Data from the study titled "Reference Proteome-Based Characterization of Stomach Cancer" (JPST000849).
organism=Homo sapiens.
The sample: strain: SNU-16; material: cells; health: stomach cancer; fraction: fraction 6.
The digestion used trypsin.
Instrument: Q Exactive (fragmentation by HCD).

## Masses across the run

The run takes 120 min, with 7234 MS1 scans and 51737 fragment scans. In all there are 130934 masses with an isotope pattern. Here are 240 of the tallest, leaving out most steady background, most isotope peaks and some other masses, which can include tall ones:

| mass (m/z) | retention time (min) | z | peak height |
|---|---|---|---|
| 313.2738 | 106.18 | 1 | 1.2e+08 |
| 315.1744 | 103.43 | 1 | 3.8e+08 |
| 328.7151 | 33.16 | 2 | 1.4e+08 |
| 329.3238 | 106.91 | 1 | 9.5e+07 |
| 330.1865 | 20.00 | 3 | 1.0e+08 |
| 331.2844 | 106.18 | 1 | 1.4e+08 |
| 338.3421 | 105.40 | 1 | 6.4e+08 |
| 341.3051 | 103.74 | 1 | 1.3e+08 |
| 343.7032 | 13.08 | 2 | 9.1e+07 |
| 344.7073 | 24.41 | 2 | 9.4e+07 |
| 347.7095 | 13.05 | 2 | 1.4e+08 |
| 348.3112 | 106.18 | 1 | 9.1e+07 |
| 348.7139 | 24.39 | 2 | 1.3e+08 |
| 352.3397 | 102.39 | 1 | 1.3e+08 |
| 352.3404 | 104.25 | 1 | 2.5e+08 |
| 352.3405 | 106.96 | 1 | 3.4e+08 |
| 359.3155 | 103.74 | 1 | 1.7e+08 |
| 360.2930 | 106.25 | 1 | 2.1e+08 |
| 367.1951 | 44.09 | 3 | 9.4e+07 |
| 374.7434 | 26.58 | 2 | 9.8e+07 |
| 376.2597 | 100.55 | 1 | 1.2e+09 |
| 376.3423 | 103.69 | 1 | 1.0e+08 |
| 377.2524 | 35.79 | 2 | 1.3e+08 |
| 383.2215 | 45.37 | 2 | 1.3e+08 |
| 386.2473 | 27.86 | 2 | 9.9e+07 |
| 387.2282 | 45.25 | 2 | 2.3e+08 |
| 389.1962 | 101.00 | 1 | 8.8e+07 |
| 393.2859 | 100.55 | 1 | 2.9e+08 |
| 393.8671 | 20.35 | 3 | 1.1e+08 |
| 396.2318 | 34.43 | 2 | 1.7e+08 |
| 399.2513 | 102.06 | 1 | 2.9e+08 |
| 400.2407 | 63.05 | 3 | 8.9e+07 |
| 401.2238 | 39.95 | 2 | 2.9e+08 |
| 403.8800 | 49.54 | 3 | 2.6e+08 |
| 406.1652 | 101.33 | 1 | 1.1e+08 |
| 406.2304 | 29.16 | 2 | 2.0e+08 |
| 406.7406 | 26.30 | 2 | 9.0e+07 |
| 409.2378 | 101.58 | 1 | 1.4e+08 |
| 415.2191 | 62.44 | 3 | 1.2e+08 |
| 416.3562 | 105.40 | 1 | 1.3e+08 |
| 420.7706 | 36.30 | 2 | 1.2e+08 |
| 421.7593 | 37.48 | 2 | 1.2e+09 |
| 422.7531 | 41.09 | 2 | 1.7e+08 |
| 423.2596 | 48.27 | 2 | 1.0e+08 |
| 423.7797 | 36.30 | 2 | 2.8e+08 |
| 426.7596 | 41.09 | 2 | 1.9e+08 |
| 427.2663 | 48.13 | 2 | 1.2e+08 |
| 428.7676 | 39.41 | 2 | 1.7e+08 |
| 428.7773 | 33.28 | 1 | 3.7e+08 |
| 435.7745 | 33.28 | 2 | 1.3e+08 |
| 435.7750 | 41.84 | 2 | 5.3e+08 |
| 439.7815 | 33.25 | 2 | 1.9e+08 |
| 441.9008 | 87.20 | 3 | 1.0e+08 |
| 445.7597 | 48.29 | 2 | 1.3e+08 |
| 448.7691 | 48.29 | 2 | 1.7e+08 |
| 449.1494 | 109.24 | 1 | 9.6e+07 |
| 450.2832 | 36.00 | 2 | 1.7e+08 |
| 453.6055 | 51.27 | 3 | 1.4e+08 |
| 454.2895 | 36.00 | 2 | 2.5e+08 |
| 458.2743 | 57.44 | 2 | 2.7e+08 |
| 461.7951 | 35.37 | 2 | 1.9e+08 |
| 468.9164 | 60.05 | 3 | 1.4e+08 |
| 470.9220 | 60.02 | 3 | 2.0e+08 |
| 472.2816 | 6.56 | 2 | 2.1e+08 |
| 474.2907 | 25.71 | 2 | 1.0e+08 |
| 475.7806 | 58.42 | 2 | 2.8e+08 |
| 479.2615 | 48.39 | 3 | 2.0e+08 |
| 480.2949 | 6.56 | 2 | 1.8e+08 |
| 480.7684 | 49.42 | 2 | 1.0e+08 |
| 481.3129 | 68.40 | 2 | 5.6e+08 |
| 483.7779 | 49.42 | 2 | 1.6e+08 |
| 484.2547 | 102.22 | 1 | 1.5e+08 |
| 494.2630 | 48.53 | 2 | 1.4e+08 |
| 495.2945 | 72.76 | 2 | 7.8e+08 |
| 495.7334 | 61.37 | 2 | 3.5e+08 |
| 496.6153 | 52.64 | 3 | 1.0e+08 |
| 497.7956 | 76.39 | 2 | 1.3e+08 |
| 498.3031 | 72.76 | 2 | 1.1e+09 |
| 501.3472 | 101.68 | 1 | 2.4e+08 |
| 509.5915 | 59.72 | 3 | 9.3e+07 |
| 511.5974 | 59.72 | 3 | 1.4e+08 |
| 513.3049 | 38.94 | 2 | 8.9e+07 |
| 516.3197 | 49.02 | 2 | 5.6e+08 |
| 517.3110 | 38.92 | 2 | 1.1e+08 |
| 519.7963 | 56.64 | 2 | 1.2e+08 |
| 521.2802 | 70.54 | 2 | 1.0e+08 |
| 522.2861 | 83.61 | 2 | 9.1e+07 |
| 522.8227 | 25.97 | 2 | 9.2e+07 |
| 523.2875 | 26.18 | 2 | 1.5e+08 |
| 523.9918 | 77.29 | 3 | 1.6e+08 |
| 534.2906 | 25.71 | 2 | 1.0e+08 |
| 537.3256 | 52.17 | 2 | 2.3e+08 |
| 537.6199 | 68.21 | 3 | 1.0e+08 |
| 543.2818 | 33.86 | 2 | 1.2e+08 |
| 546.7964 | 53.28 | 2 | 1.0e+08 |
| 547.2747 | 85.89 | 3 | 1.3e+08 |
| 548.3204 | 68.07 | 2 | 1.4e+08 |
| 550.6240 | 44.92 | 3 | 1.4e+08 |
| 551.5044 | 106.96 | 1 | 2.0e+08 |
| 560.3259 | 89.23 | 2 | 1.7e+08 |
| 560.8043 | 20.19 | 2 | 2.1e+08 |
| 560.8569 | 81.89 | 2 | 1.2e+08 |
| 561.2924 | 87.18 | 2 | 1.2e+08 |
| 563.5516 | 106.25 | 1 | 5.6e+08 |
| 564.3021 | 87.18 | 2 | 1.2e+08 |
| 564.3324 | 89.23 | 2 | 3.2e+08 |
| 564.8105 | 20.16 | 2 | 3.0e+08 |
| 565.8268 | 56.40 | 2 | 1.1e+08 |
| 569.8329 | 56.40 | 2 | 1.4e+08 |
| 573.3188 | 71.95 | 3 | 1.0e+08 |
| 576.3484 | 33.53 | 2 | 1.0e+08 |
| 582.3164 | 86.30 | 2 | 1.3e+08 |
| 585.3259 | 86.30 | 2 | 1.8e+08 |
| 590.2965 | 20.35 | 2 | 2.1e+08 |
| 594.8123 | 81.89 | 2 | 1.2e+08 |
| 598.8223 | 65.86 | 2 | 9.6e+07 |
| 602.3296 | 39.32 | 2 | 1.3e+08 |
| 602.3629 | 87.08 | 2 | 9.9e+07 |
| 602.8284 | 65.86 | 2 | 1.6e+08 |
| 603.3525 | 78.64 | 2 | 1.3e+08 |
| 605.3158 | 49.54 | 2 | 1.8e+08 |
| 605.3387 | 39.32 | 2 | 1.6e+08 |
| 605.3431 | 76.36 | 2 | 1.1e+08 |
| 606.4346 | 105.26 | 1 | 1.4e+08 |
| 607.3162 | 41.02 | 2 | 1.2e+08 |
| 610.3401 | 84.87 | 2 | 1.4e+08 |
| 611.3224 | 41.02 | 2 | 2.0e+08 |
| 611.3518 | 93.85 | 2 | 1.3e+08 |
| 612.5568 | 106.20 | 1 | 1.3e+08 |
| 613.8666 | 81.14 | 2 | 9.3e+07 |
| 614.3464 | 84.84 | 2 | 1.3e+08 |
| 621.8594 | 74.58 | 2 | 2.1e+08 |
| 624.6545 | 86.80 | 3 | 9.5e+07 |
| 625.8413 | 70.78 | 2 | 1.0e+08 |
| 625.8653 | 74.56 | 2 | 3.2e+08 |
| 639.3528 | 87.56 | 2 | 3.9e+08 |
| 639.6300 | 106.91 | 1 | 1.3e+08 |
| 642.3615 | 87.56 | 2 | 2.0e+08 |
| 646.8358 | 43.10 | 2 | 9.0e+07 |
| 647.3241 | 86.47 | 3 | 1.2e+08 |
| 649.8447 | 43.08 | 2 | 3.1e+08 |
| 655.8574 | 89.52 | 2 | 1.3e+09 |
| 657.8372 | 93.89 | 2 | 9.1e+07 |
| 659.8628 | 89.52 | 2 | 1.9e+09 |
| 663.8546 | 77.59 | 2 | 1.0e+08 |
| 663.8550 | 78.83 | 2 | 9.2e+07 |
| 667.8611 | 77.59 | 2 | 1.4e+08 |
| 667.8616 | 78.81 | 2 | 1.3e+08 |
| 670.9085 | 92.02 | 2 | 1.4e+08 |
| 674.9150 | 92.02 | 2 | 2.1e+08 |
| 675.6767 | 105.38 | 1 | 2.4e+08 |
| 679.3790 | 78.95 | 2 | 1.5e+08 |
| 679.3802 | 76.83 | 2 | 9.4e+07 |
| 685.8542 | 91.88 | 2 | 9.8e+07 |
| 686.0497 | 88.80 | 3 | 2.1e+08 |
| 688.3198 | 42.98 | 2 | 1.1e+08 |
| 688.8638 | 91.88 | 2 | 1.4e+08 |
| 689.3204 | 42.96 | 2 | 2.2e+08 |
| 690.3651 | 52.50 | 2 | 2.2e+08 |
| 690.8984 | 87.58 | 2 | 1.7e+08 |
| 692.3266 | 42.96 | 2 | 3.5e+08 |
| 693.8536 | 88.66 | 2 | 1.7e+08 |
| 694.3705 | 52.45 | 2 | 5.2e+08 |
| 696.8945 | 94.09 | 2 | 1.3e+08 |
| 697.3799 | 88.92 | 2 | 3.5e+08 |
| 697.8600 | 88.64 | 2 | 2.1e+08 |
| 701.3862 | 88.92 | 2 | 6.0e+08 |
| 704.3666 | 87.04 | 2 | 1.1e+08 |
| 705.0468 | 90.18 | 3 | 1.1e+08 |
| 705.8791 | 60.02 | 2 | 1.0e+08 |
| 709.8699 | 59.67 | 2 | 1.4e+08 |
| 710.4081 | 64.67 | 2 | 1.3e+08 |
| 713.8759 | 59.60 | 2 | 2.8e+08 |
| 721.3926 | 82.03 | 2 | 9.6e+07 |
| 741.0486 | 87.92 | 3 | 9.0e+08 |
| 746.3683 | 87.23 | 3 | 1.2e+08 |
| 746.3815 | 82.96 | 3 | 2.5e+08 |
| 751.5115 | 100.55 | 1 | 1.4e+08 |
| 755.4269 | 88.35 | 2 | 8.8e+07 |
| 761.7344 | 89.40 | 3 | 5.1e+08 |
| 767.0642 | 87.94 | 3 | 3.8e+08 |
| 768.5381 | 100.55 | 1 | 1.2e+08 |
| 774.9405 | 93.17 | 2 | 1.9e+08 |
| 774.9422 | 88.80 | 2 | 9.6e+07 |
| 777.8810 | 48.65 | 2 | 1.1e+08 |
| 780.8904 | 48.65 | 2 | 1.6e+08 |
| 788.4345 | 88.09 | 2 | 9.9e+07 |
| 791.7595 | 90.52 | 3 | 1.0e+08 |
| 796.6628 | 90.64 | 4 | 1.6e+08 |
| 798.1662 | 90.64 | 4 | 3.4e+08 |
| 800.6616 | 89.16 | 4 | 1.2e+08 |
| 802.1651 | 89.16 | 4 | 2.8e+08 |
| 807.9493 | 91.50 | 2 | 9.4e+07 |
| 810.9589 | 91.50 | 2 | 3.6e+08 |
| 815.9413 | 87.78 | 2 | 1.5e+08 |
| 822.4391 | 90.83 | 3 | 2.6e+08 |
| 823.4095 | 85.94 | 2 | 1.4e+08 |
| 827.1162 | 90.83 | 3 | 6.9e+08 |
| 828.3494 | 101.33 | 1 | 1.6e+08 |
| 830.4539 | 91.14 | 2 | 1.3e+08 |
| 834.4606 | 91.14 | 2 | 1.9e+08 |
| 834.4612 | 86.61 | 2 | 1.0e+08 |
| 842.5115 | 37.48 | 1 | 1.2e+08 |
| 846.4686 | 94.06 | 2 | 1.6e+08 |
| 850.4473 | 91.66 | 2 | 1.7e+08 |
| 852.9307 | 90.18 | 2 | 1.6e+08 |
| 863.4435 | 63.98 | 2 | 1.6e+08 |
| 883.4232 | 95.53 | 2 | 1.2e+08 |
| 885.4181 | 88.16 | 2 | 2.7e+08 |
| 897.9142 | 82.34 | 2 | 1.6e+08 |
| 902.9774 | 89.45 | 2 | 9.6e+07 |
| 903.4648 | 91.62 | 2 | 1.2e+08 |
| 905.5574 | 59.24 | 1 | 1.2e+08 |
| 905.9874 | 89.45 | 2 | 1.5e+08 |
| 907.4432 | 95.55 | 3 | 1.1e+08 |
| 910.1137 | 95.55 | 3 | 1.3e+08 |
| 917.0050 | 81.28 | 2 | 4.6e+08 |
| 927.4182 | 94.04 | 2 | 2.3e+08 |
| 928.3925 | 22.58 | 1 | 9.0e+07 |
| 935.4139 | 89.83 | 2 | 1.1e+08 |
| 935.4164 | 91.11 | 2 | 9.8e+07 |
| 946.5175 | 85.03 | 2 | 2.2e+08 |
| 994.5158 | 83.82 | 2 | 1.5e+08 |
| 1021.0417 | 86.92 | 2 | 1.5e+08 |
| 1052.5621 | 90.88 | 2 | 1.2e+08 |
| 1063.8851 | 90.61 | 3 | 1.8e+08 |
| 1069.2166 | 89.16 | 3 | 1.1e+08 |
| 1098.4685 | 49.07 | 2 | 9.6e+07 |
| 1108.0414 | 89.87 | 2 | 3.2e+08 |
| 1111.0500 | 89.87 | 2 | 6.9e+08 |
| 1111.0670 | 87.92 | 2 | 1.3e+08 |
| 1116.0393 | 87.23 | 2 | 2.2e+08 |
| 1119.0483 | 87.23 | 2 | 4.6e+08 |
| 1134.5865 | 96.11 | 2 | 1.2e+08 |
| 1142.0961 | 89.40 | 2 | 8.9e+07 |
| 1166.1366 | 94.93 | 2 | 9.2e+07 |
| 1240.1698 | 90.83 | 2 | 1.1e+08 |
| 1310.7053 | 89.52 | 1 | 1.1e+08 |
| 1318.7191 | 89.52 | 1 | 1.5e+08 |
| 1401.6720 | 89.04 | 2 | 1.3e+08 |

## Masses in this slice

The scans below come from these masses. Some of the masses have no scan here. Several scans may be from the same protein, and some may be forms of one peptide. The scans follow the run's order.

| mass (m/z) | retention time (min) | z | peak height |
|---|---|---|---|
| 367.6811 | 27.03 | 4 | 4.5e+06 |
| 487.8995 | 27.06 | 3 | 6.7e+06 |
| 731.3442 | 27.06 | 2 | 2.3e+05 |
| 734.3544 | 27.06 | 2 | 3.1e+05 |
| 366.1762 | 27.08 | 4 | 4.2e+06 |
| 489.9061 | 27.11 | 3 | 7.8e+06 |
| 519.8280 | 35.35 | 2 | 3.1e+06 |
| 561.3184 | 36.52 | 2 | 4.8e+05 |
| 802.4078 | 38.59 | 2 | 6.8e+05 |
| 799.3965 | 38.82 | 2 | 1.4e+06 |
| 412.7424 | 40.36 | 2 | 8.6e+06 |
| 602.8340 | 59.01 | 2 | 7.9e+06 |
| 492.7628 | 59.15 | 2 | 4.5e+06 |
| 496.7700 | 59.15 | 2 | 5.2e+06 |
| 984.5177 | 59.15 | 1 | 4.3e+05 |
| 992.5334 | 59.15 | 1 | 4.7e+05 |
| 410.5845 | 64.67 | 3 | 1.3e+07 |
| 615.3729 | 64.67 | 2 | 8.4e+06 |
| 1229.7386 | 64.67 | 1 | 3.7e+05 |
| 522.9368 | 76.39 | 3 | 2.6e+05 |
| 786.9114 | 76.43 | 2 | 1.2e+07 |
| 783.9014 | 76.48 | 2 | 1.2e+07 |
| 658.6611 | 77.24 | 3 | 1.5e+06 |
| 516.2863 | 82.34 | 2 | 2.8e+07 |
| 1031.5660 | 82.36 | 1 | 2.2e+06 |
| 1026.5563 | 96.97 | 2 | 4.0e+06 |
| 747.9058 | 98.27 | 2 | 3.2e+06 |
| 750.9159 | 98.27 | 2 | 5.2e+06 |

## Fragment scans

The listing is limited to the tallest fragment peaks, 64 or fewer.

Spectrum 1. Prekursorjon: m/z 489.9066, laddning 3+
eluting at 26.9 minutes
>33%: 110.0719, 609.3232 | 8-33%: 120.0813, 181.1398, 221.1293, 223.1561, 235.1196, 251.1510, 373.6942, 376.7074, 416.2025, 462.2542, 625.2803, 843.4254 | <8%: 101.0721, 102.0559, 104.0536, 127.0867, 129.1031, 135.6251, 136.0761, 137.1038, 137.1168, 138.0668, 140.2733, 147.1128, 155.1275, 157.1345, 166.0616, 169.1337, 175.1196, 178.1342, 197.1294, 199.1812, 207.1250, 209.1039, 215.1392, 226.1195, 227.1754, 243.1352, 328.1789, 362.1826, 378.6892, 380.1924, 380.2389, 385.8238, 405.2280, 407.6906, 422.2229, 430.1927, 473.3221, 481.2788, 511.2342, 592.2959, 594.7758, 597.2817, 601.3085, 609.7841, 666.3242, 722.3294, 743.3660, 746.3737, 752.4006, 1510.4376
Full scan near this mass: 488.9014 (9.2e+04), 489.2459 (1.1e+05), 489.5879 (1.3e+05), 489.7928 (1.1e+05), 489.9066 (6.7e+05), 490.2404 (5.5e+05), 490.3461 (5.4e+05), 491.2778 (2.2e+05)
Peptide: HLEMNPHFGSHR[Label:13C(6)]
Reliability: very strong
Protein: ATP-dependent RNA helicase A (DHX9, Q08211)
Matched peaks:
102.06,immonium E
104.05,immonium M
110.07,immonium H
120.08,immonium F
181.14,y1
207.13,internal PH-CO
215.14,internal LE-CO
223.16,a2
235.12,internal PH
243.14,internal LE
251.15,b2
362.18,b3-H2O
373.69,y6^2
380.19,b3
405.23,y3
422.22,y7^2
430.19,b7^2
462.25,y4
511.23,b4
592.30,y5-NH3
597.28,a5
609.32,y5
625.28,b5
722.33,b6
746.37,y6
843.43,y7

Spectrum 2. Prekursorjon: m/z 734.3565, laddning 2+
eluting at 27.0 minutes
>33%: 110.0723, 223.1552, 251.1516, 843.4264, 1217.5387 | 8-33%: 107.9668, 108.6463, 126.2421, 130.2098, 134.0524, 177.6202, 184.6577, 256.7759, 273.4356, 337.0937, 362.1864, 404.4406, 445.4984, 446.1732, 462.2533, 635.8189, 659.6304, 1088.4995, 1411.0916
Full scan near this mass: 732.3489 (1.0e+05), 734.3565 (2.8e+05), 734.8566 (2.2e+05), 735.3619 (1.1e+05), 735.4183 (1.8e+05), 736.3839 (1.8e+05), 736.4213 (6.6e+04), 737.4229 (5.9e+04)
Same neutral mass as scan 1, at another charge and at about the same time. Recurring here: that scan's b2, y4 and y7.
Peptide: HLEMNPHFGSHR[Label:13C(6)]
Reliability: moderate
Protein: ATP-dependent RNA helicase A (DHX9, Q08211), if the peptide is right
Matched peaks:
110.07,immonium H
223.16,a2
251.15,b2
362.19,b3-H2O
462.25,y4
843.43,y7
1088.50,y9
1217.54,y10

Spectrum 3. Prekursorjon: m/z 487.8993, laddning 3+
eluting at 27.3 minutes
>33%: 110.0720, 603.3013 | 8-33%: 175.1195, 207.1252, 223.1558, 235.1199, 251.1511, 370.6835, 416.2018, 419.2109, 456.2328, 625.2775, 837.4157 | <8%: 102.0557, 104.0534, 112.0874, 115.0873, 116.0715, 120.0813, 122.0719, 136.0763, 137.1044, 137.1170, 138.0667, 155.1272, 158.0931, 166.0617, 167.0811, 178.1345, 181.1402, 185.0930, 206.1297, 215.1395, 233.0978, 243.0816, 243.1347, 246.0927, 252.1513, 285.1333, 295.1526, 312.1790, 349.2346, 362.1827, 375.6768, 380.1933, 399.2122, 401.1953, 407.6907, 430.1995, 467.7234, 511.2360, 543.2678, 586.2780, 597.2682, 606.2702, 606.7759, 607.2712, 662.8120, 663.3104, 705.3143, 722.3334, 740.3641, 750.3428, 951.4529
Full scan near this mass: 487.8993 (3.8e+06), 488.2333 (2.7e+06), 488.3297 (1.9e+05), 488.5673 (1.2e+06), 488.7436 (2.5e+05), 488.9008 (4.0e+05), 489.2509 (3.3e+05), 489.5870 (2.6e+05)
Relative to scan 1, the neutral mass is about 6.02 Da lighter. The peaks in common include that scan's b2, b3, b4, b5, b6 and b7^2. Shifted by that mass: that scan's y1 to 175.12, y3 to 399.21, y4 to 456.23, y5 to 603.30, y6 to 740.36.
Peptide: HLEMNPHFGSHR
Reliability: very strong
Protein: ATP-dependent RNA helicase A (DHX9, Q08211)
Matched peaks:
102.06,immonium E
104.05,immonium M
110.07,immonium H
112.09,immonium R-NH3
120.08,immonium F
158.09,y1-NH3
175.12,y1
207.13,internal PH-CO
215.14,internal LE-CO
223.16,a2
235.12,internal PH
243.13,internal LE
246.09,internal MN
251.15,b2
285.13,internal HF
295.15,y2-NH3
312.18,y2
362.18,b3-H2O
370.68,y6^2
380.19,b3
399.21,y3
419.21,y7^2
430.20,b7^2
456.23,y4
467.72,y8-NH3^2
511.24,b4
586.28,y5-NH3
597.27,y10-H2O^2
603.30,y5
606.27,y10^2
606.78,y10^2 13C
607.27,b5-H2O
625.28,b5
662.81,y11^2
663.31,y11^2 13C
722.33,b6
740.36,y6
837.42,y7
951.45,y8

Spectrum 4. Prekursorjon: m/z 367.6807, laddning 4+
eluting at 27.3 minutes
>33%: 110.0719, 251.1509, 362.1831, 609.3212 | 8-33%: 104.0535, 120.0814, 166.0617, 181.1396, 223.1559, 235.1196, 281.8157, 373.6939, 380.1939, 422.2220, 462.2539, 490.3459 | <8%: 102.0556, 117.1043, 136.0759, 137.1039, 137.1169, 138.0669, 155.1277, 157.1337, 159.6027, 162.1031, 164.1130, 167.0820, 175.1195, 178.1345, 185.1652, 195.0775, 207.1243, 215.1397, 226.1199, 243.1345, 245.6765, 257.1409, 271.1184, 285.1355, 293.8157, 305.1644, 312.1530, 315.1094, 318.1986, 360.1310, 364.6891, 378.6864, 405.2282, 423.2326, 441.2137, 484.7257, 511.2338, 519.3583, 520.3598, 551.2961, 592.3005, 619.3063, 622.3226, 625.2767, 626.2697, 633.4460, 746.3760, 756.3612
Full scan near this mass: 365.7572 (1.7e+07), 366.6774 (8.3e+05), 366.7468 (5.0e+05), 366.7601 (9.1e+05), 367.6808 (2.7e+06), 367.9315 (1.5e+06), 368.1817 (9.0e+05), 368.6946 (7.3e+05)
The same neutral mass as scan 1, in a different charge state and at about the same time. The peaks in common include that scan's b5, y1, y3, y4, y5, y6, y6^2 and y7^2.
Peptide: HLEMNPHFGSHR[Label:13C(6)]
Reliability: very strong
Protein: ATP-dependent RNA helicase A (DHX9, Q08211)
Matched peaks:
102.06,immonium E
104.05,immonium M
110.07,immonium H
120.08,immonium F
159.60,y2^2
164.11,y1-NH3
181.14,y1
207.12,internal PH-CO
215.14,internal LE-CO
223.16,a2
235.12,internal PH
243.13,internal LE
251.15,b2
257.14,internal HF-CO
281.82,y7^3
285.14,internal HF
305.16,y5^2
318.20,y2
362.18,b3-H2O
364.69,y6-H2O^2
373.69,y6^2
380.19,b3
405.23,y3
422.22,y7^2
462.25,y4
511.23,b4
592.30,y5-NH3
609.32,y5
625.28,b5
746.38,y6

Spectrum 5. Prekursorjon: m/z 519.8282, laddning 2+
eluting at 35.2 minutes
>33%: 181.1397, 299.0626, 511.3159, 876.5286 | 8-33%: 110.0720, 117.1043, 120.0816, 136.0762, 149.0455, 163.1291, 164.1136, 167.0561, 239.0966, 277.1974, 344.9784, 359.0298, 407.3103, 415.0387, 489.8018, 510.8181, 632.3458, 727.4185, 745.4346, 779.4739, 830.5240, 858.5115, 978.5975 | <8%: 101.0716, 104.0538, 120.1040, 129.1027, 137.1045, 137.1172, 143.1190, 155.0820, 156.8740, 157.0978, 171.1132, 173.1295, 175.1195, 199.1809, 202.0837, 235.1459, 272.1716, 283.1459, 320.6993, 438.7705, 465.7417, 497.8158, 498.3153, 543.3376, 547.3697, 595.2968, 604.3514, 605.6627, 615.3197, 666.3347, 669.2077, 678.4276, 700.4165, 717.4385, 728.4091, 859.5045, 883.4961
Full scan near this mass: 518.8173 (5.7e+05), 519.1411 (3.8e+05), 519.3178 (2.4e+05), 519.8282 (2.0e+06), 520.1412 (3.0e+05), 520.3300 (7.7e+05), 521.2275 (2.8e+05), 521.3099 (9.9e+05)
Peptide: R[Label:13C(6)]PTAAELLR[Label:13C(6)]
Reliability: very strong
Protein: Serine/threonine-protein kinase OSR1 (OXSR1, O95747)
Matched peaks:
163.13,y1-H2O
164.11,y1-NH3
181.14,y1
277.20,y2-NH3
407.31,y3
438.77,y8^2
510.82,precursor-H2O^2
511.32,precursor-NH3^2
604.35,a6
615.32,b6-NH3
632.35,b6
678.43,y6
717.44,a7
727.42,b7-H2O
728.41,b7-NH3
745.43,b7
779.47,y7
830.52,a8
858.51,b8
859.50,y8-NH3
876.53,y8

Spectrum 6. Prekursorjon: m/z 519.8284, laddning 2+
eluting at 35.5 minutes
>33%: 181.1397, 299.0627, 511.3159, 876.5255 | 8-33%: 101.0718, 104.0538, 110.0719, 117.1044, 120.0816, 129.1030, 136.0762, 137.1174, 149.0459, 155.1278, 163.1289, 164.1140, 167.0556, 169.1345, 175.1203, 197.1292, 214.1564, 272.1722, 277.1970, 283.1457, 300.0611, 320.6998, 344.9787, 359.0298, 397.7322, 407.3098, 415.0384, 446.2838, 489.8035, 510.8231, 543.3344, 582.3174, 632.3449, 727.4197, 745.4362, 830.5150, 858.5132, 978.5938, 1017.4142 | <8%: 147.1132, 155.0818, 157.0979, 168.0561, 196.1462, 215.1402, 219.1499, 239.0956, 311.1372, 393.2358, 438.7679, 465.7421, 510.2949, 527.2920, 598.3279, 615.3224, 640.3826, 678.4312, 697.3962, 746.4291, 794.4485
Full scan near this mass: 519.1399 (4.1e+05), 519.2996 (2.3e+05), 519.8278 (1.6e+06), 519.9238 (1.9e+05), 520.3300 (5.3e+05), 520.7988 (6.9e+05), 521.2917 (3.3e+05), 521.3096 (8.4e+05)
The same precursor as scan 5 and at about the same time. The peaks in common include that scan's b6, b7, b8, y1, y3, y6, y8 and y8^2.
Peptide: R[Label:13C(6)]PTAAELLR[Label:13C(6)]
Reliability: very strong
Protein: Serine/threonine-protein kinase OSR1 (OXSR1, O95747)
Matched peaks:
163.13,y1-H2O
164.11,y1-NH3
181.14,y1
277.20,y2-NH3
407.31,y3
438.77,y8^2
510.82,precursor-H2O^2
511.32,precursor-NH3^2
615.32,b6-NH3
632.34,b6
678.43,y6
727.42,b7-H2O
745.44,b7
858.51,b8
876.53,y8

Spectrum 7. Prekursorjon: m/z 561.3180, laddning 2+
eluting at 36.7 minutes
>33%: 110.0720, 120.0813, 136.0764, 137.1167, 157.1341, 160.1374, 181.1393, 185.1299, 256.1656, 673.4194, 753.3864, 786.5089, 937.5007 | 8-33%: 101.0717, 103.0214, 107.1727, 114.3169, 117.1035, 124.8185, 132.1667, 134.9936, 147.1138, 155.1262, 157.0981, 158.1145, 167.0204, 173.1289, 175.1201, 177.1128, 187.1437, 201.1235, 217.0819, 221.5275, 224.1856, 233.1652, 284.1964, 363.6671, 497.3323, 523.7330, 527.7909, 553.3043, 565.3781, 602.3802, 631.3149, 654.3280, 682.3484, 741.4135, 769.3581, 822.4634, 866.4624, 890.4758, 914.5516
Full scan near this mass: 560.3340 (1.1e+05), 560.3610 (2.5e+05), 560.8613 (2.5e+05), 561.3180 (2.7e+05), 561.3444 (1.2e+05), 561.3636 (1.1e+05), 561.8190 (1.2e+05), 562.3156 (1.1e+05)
Peptide: LAAIAESGVER[Label:13C(6)]
Reliability: very strong
Protein: Proteasome subunit beta type-6 (PSMB6, P28072)
Matched peaks:
157.13,a2
181.14,y1
185.13,b2
256.17,b3
553.30,y5
682.35,y6
753.39,y7
866.46,y8
937.50,y9

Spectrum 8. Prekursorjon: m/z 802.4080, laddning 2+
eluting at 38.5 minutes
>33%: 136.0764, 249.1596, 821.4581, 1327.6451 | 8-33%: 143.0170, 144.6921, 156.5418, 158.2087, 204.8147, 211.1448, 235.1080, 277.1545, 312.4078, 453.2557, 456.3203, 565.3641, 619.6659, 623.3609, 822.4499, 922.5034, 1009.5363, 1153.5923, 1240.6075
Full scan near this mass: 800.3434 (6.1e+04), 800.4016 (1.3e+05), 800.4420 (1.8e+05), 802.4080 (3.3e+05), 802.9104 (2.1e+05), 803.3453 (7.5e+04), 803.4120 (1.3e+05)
Peptide: LYSSGSSTPTGLAGGSR[Label:13C(6)]
Reliability: very strong
Protein: Signal-induced proliferation-associated 1-like protein 3 (SIPA1L3, O60292)
Matched peaks:
136.08,immonium Y
249.16,a2
277.15,b2
453.26,y5
623.36,y7
821.46,y9
922.50,y10
1009.54,y11
1153.59,y13
1240.61,y14
1327.65,y15

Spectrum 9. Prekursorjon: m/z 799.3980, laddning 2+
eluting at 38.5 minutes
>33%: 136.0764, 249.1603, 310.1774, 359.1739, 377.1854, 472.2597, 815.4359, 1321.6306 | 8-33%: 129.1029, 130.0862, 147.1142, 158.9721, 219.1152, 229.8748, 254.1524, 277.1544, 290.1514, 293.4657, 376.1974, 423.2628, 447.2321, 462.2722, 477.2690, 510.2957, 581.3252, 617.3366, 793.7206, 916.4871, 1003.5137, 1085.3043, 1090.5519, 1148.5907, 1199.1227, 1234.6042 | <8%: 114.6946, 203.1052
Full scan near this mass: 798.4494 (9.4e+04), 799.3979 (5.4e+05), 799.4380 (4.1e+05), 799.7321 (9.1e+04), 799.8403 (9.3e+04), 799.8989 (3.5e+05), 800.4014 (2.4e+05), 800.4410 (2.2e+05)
Compared with scan 8, this peptide measures about 6.02 Da lighter. Shared peaks include that scan's b2. Moved by the same mass: that scan's y5 to 447.23, y7 to 617.34, y9 to 815.44, y10 to 916.49, y11 to 1003.51.
Peptide: LYSSGSSTPTGLAGGSR
Reliability: very strong
Protein: Signal-induced proliferation-associated 1-like protein 3 (SIPA1L3, O60292)
Matched peaks:
136.08,immonium Y
249.16,a2
277.15,b2
376.20,y4
447.23,y5
617.34,y7
815.44,y9
916.49,y10
1003.51,y11
1090.55,y12
1234.60,y14
1321.63,y15

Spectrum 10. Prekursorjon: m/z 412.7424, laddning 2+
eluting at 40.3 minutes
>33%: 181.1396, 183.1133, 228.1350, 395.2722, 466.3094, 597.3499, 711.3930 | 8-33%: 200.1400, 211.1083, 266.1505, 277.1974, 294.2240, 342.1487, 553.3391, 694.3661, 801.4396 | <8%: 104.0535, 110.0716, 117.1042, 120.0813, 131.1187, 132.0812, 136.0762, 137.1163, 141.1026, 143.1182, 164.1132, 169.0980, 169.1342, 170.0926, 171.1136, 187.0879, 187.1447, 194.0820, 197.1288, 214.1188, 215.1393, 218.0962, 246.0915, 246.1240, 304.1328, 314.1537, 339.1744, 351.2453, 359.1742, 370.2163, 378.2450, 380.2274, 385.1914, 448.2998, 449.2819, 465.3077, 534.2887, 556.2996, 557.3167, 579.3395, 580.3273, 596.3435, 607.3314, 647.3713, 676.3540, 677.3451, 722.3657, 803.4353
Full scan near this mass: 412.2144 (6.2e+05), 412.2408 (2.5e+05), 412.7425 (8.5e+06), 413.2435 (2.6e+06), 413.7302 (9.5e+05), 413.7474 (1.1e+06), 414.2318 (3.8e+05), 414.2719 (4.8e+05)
Peptide: LNMATLR[Label:13C(6)]
Reliability: very strong
Protein: ATP-dependent RNA helicase A (DHX9, Q08211)
Matched peaks:
104.05,immonium M
164.11,y1-NH3
181.14,y1
187.14,internal TL-CO
197.13,internal TL-H2O
200.14,a2
211.11,b2-NH3
215.14,internal TL
218.10,internal NM-CO
228.14,b2
246.09,internal NM
277.20,y2-NH3
294.22,y2
304.13,internal MAT
342.15,b3-NH3
359.17,b3
378.25,y3-NH3
395.27,y3
448.30,y4-H2O
449.28,y4-NH3
466.31,y4
579.34,y5-H2O
580.33,y5-NH3
597.35,y5
694.37,y6-NH3
711.39,y6

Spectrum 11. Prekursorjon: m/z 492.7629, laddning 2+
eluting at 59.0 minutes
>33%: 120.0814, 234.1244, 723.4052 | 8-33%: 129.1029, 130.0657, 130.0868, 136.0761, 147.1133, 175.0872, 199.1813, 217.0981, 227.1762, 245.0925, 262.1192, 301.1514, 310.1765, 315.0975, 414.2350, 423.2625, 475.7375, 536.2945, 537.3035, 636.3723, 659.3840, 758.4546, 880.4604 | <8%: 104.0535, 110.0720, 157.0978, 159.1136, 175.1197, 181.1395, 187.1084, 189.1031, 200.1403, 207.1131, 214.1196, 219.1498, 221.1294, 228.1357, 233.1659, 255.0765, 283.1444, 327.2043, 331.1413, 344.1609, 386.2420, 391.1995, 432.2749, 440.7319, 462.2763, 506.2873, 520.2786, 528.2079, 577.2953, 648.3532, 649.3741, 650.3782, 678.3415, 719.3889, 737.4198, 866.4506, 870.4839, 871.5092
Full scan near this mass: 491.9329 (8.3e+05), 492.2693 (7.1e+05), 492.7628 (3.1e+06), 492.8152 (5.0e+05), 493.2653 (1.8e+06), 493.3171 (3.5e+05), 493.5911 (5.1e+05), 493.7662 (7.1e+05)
Peptide: NFSVNLYK
Reliability: very strong
Protein: Sorting and assembly machinery component 50 homolog (SAMM50, Q9Y512)
Matched peaks:
120.08,immonium F
129.10,y1-H2O
130.09,y1-NH3
136.08,immonium Y
147.11,y1
159.11,internal SV-CO
187.11,internal SV
200.14,internal NL-CO
214.12,internal VN
228.14,internal NL
234.12,a2
245.09,b2-NH3
262.12,b2
301.15,internal SVN
310.18,y2
327.20,internal VNL
331.14,b3-H2O
391.20,internal NLY
414.24,internal SVNL
423.26,y3
520.28,y4-NH3
537.30,y4
636.37,y5
723.41,y6

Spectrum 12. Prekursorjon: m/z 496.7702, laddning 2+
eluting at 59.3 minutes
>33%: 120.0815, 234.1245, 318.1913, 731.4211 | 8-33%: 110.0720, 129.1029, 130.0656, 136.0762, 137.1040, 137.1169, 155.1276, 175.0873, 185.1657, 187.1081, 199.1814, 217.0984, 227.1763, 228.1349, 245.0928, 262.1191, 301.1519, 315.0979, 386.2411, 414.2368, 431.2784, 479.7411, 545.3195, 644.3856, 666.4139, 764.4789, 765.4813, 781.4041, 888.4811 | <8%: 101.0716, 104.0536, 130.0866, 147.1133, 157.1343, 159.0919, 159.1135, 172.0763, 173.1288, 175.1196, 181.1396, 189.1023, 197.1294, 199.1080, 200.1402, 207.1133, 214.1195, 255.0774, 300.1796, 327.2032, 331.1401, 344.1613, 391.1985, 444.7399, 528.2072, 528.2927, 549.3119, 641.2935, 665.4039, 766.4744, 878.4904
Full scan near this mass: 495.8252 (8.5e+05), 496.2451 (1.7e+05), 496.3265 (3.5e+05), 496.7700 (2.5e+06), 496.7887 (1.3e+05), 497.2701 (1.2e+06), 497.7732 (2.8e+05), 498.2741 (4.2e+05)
Against scan 11, this peptide measures about 8.01 Da heavier. Shared peaks include that scan's b2. Shifted by that mass: that scan's y1 to 155.13, y2 to 318.19, y3 to 431.28, y4 to 545.32, y5 to 644.39.
Peptide: NFSVNLYK[Label:13C(6)15N(2)]
Reliability: very strong
Protein: Sorting and assembly machinery component 50 homolog (SAMM50, Q9Y512)
Matched peaks:
120.08,immonium F
136.08,immonium Y
137.12,y1-H2O
155.13,y1
159.11,internal SV-CO
187.11,internal SV
200.14,internal NL-CO
214.12,internal VN
228.13,internal NL
234.12,a2
245.09,b2-NH3
262.12,b2
300.18,y2-H2O
301.15,internal SVN
318.19,y2
327.20,internal VNL
331.14,b3-H2O
391.20,internal NLY
414.24,internal SVNL
431.28,y3
528.29,y4-NH3
545.32,y4
644.39,y5
731.42,y6
878.49,y7

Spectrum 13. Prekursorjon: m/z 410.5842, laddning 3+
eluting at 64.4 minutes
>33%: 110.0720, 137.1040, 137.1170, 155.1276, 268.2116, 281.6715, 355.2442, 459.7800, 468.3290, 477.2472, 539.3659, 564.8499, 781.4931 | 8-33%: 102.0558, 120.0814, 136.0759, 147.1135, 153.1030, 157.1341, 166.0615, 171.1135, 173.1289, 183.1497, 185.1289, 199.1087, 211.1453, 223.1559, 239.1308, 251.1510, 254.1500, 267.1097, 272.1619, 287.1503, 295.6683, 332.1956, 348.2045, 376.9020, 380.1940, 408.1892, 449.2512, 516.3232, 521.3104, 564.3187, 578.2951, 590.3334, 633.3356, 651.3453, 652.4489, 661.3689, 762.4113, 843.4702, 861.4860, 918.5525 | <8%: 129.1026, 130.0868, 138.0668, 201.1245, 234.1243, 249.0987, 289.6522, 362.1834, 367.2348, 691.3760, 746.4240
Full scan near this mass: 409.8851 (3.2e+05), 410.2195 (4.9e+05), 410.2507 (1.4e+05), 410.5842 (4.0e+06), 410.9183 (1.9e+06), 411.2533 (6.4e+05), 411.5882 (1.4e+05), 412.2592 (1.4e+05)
Peptide: TPLHEIALSIK[Label:13C(6)15N(2)]
Reliability: very strong
Protein: ATP-dependent RNA helicase A (DHX9, Q08211)
Matched peaks:
102.06,immonium E
110.07,immonium H
137.12,y1-H2O
155.13,y1
157.13,internal IA-CO
171.11,a2
173.13,internal LS-CO
183.15,internal PL-CO
185.13,internal IA
199.11,b2
201.12,internal LS
211.15,internal PL
223.16,internal LH-CO
249.10,internal HE-H2O
251.15,internal LH
254.15,internal ALS-H2O
267.11,internal HE
268.21,y2
272.16,internal ALS
289.65,b5^2
348.20,internal PLH
355.24,y3
362.18,internal LHE-H2O
376.90,y10^3
380.19,internal LHE
449.25,b4
459.78,y8^2
468.33,y4
477.25,internal PLHE
516.32,y9^2
539.37,y5
564.85,y10^2
578.30,b5
590.33,internal PLHEI
652.45,y6
661.37,internal PLHEIA
691.38,b6
762.41,b7
781.49,y7
918.55,y8

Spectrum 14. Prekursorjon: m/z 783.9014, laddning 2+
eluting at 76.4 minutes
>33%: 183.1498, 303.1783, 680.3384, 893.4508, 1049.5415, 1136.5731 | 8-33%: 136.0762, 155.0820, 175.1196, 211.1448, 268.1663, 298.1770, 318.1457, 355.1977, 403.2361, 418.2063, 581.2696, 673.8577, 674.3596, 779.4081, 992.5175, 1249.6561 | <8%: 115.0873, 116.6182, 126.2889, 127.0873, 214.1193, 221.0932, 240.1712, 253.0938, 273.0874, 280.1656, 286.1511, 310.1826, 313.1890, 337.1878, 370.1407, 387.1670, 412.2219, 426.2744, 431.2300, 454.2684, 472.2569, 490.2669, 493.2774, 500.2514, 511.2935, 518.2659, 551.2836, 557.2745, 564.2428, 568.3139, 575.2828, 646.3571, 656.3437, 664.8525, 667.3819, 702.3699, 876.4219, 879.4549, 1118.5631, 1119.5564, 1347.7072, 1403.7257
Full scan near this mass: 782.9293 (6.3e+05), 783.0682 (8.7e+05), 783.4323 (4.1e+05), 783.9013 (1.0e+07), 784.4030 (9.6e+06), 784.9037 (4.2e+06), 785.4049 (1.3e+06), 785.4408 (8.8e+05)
Peptide: YGPLSGVNVVYDQR
Reliability: very strong
Protein: Transformer-2 protein homolog alpha (TRA2A, Q13595)
Matched peaks:
127.09,internal GP-CO
136.08,immonium Y
155.08,internal GP
175.12,y1
183.15,internal PL-CO
211.14,internal PL
214.12,internal VN
221.09,b2
268.17,internal GPL
280.17,internal PLS-H2O
286.15,y2-NH3
298.18,internal PLS
303.18,y2
313.19,internal VNV
318.15,b3
355.20,internal GPLS
403.24,a4
418.21,y3
431.23,b4
454.27,internal PLSGV
490.27,a5
500.25,b5-H2O
518.27,b5
557.27,b6-H2O
564.24,y4-NH3
568.31,internal PLSGVN
575.28,b6
581.27,y4
646.36,a7
656.34,b7-H2O
664.85,y12-H2O^2
673.86,y12^2
674.36,b7
680.34,y5
702.37,y13^2
779.41,y6
876.42,y7-NH3
893.45,y7
992.52,y8
1049.54,y9
1118.56,y10-H2O
1119.56,y10-NH3
1136.57,y10
1249.66,y11
1403.73,y13

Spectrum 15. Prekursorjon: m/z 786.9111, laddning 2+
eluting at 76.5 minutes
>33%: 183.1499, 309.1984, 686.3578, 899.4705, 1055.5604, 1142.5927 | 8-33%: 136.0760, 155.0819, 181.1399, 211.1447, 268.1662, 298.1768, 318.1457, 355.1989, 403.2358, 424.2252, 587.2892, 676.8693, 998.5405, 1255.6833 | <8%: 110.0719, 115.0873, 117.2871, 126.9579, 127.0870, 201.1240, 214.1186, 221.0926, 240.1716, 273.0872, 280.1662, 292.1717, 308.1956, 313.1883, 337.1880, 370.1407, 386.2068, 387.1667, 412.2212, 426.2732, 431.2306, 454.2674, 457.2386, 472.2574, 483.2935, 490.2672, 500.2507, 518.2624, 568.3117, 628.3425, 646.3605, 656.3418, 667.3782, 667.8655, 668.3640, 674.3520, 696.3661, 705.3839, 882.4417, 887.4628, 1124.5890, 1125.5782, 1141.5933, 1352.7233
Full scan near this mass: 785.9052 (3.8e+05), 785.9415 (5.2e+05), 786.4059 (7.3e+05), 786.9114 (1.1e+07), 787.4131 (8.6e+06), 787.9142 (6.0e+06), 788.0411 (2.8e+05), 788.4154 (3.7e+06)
Against scan 14, the neutral mass is about 6.02 Da heavier. Shared peaks include that scan's b2, b3, b4, b5 and b7. Moved by the same mass: scan 14's y1 to 181.14, y2 to 309.20, y3 to 424.23, y4 to 587.29, y5 to 686.36.
Peptide: YGPLSGVNVVYDQR[Label:13C(6)]
Reliability: very strong
Protein: Transformer-2 protein homolog alpha (TRA2A, Q13595)
Matched peaks:
127.09,internal GP-CO
136.08,immonium Y
155.08,internal GP
181.14,y1
183.15,internal PL-CO
201.12,internal LS
211.14,internal PL
214.12,internal VN
221.09,b2
268.17,internal GPL
280.17,internal PLS-H2O
292.17,y2-NH3
298.18,internal PLS
309.20,y2
313.19,internal VNV
318.15,b3
355.20,internal GPLS
403.24,a4
424.23,y3
431.23,b4
454.27,internal PLSGV
490.27,a5
500.25,b5-H2O
518.26,b5
568.31,internal PLSGVN
587.29,y4
628.34,y11^2
646.36,a7
656.34,b7-H2O
667.87,y12-H2O^2
668.36,y12-H2O^2 13C
674.35,b7
676.87,y12^2
686.36,y5
705.38,y13^2
882.44,y7-NH3
887.46,b9
899.47,y7
998.54,y8
1055.56,y9
1124.59,y10-H2O
1142.59,y10
1255.68,y11
1352.72,y12

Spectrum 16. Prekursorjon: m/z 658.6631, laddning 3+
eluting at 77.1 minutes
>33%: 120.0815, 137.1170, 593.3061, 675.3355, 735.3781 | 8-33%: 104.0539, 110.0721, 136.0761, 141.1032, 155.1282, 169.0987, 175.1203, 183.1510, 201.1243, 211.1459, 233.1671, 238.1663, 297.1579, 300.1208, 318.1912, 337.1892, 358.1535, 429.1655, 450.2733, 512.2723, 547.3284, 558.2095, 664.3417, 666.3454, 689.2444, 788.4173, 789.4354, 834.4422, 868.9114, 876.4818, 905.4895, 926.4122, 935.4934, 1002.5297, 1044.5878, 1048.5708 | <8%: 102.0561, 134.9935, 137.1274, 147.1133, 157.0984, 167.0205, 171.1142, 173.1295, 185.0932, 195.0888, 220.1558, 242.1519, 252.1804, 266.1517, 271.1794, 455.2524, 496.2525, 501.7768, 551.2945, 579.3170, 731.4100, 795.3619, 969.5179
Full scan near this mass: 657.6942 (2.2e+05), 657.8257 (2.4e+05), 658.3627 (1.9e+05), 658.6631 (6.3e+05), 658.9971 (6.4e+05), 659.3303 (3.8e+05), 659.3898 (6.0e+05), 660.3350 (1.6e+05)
Peptide: TK[Label:13C(6)15N(2)]PSDEEMLFIYGHYK[Label:13C(6)15N(2)]
Reliability: very strong
Protein: Acyl-CoA-binding protein (DBI, P07108)
Matched peaks:
102.06,immonium E
104.05,immonium M
110.07,immonium H
120.08,immonium F
136.08,immonium Y
137.12,y1-H2O
155.13,y1
220.16,b2-H2O
238.17,b2
300.12,internal PSD
318.19,y2
358.15,internal YGH
429.17,internal PSDE
455.25,y3
512.27,y4
558.21,internal PSDEE
675.34,y5
689.24,internal PSDEEM
788.42,y6
795.36,b7
868.91,y14^2
926.41,b8
935.49,y7
1048.57,y8

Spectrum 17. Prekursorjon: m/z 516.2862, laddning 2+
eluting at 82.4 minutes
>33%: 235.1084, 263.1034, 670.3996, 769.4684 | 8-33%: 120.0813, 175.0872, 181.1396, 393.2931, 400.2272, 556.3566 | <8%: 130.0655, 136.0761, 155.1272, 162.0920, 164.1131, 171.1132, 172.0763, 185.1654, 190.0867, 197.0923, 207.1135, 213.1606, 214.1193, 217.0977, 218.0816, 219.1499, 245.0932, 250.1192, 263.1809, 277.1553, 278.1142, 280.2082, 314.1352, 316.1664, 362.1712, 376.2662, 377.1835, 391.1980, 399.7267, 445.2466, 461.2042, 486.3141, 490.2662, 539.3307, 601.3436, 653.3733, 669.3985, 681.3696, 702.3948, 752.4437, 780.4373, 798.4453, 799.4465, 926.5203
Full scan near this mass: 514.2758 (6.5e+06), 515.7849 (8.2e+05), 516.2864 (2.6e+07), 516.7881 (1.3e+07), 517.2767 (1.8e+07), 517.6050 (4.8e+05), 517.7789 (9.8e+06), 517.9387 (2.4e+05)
Peptide: DFVNYLVR[Label:13C(6)]
Reliability: very strong
Protein: ATP-dependent RNA helicase A (DHX9, Q08211)
Matched peaks:
120.08,immonium F
136.08,immonium Y
164.11,y1-NH3
181.14,y1
185.17,internal LV-CO
213.16,internal LV
214.12,internal VN
235.11,a2
245.09,b2-H2O
250.12,internal NY-CO
263.10,b2
263.18,y2-NH3
277.16,internal YL
278.11,internal NY
280.21,y2
362.17,b3
376.27,y3-NH3
377.18,internal VNY
391.20,internal NYL
393.29,y3
490.27,internal VNYL
539.33,y4-NH3
556.36,y4
653.37,y5-NH3
670.40,y5
752.44,y6-NH3
769.47,y6

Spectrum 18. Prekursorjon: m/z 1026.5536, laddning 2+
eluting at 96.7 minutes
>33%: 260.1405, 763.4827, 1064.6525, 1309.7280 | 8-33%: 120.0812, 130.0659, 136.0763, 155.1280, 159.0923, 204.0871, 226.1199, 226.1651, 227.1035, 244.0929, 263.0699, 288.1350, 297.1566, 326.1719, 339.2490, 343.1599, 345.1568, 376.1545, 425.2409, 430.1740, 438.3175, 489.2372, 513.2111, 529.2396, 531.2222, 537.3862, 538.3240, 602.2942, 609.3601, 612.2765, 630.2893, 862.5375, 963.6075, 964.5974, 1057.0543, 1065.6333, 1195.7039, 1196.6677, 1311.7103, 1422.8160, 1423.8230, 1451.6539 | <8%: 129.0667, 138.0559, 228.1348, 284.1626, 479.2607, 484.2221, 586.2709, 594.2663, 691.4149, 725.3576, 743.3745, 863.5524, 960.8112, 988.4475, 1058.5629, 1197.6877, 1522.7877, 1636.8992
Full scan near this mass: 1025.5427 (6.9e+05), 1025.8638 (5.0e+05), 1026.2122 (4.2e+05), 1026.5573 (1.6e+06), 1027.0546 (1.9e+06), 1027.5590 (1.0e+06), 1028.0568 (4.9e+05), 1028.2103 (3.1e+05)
Peptide: TWGADVINMTTVPEVVLAK[Label:13C(6)15N(2)]
Reliability: very strong
Protein: S-methyl-5'-thioadenosine phosphorylase (MTAP, Q13126)
Matched peaks:
129.07,internal GA
155.13,y1
159.09,immonium W
226.17,y2
227.10,internal PE
228.13,internal IN
244.09,internal GAD
260.14,a2
288.14,b2
326.17,internal VPE
339.25,y3
343.16,internal GADV
345.16,b3
425.24,internal VPEV
430.17,internal WGAD
438.32,y4
513.21,b5-H2O
531.22,b5
537.39,y5
538.32,internal PEVVL
602.29,a6
609.36,internal PEVVLA
612.28,b6-H2O
630.29,b6
725.36,b7-H2O
743.37,b7
763.48,y7
963.61,y9
1064.65,y10
1309.73,y12
1422.82,y13
1423.82,y13 13C
1636.90,y15

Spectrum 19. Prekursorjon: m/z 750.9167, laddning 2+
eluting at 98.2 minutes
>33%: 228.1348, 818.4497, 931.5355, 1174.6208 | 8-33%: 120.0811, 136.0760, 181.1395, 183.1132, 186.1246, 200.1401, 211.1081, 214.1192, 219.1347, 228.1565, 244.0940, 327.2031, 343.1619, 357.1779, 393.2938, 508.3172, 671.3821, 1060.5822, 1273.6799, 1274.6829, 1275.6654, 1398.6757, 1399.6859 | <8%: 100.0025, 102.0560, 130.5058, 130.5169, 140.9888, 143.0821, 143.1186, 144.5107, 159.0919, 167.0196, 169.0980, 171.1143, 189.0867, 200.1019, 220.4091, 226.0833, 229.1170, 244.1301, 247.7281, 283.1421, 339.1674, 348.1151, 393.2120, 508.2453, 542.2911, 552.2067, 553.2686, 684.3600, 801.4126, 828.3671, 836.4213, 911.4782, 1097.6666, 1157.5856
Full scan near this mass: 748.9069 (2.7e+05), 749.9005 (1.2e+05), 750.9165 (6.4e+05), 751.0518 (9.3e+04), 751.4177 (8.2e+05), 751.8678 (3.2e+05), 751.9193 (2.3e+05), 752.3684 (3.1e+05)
Peptide: INVNEIFYDLVR[Label:13C(6)]
Reliability: very strong
Protein: Ras-related protein Rap-1A (RAP1A, P62834) (or a close relative)
Matched peaks:
102.06,immonium E
120.08,immonium F
136.08,immonium Y
181.14,y1
186.12,internal NV-CO
200.14,a2
211.11,b2-NH3
214.12,internal NV
226.08,internal NE-H2O
228.13,b2
229.12,internal DL
244.09,internal NE
327.20,b3
339.17,internal NEI-H2O
343.16,internal VNE
357.18,internal NEI
393.29,y3
508.32,y4
553.27,internal EIFY
671.38,y5
818.45,y6
931.54,y7
1060.58,y8
1157.59,y9-NH3
1174.62,y9
1273.68,y10
1274.68,y10 13C

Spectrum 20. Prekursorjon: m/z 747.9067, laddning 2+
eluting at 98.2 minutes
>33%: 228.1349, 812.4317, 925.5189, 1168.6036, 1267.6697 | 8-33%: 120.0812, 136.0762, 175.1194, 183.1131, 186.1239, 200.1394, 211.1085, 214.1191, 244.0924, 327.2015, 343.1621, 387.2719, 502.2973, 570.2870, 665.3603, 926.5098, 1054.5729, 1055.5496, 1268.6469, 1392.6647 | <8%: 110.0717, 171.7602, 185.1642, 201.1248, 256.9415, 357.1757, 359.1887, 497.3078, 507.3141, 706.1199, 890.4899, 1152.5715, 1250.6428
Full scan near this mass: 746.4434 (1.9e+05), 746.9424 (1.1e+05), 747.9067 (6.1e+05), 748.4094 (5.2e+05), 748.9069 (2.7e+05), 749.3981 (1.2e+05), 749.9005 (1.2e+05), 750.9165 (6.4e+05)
Relative to scan 19, the neutral mass is about 6.02 Da lighter. Recurring here: scan 19's b2 and b3. Moved by the same mass: scan 19's y1 to 175.12, y3 to 387.27, y4 to 502.30, y5 to 665.36, y6 to 812.43.
Peptide: INVNEIFYDLVR
Reliability: very strong
Protein: Ras-related protein Rap-1A (RAP1A, P62834) (or a close relative)
Matched peaks:
120.08,immonium F
136.08,immonium Y
175.12,y1
186.12,internal NV-CO
200.14,a2
211.11,b2-NH3
214.12,internal NV
228.13,b2
244.09,internal NE
327.20,b3
343.16,internal VNE
357.18,internal NEI
387.27,y3
502.30,y4
570.29,b5
665.36,y5
812.43,y6
925.52,y7
1054.57,y8
1168.60,y9
1250.64,y10-NH3
1267.67,y10

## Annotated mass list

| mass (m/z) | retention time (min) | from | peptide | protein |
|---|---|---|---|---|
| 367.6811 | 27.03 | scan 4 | HLEMNPHFGSHR[Label:13C(6)] | DHX9 |
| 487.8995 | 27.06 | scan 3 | HLEMNPHFGSHR | DHX9 |
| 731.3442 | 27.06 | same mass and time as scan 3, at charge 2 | HLEMNPHFGSHR | DHX9 |
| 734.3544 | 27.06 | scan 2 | HLEMNPHFGSHR[Label:13C(6)] (uncertain) | DHX9, if the peptide is right |
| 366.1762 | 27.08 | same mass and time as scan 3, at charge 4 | HLEMNPHFGSHR | DHX9 |
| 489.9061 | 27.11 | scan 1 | HLEMNPHFGSHR[Label:13C(6)] | DHX9 |
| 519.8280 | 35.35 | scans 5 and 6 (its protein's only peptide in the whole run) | R[Label:13C(6)]PTAAELLR[Label:13C(6)] | OXSR1 (rests on one peptide) |
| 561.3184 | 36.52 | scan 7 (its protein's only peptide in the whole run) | LAAIAESGVER[Label:13C(6)] | PSMB6 (rests on one peptide) |
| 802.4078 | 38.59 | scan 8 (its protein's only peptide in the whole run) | LYSSGSSTPTGLAGGSR[Label:13C(6)] | SIPA1L3 (rests on one peptide) |
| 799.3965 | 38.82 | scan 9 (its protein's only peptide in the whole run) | LYSSGSSTPTGLAGGSR | SIPA1L3 (rests on one peptide) |
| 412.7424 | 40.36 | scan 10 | LNMATLR[Label:13C(6)] | DHX9 |
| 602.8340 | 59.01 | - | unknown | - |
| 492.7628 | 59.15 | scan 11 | NFSVNLYK | SAMM50 |
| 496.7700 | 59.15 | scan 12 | NFSVNLYK[Label:13C(6)15N(2)] | SAMM50 |
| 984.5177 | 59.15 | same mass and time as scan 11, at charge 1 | NFSVNLYK | SAMM50 |
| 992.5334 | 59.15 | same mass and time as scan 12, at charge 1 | NFSVNLYK[Label:13C(6)15N(2)] | SAMM50 |
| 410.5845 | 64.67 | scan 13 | TPLHEIALSIK[Label:13C(6)15N(2)] | DHX9 |
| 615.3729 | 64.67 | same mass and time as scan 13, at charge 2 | TPLHEIALSIK[Label:13C(6)15N(2)] | DHX9 |
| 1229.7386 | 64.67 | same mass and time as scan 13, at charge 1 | TPLHEIALSIK[Label:13C(6)15N(2)] | DHX9 |
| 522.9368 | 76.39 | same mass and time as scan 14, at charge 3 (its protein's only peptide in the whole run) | YGPLSGVNVVYDQR | TRA2A (rests on one peptide) |
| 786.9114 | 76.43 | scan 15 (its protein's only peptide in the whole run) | YGPLSGVNVVYDQR[Label:13C(6)] | TRA2A (rests on one peptide) |
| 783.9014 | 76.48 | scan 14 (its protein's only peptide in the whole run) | YGPLSGVNVVYDQR | TRA2A (rests on one peptide) |
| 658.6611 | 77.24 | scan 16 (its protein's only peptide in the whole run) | TK[Label:13C(6)15N(2)]PSDEEMLFIYGHYK[Label:13C(6)15N(2)] | DBI (rests on one peptide) |
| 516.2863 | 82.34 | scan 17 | DFVNYLVR[Label:13C(6)] | DHX9 |
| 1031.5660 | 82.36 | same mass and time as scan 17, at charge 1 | DFVNYLVR[Label:13C(6)] | DHX9 |
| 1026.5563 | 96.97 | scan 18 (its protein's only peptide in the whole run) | TWGADVINMTTVPEVVLAK[Label:13C(6)15N(2)] | MTAP (rests on one peptide) |
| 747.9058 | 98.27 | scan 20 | INVNEIFYDLVR | RAP1A (or a close relative) |
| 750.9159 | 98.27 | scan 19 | INVNEIFYDLVR[Label:13C(6)] | RAP1A (or a close relative) |

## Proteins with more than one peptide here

- Scans 1, 3, 4, 10, 13 and 17: 4 peptides of ATP-dependent RNA helicase A (DHX9, Q08211). These scans cover residues 64-71, 669-680, 796-806 and 945-951 of its 1270 residues. Scan 2 may belong here too.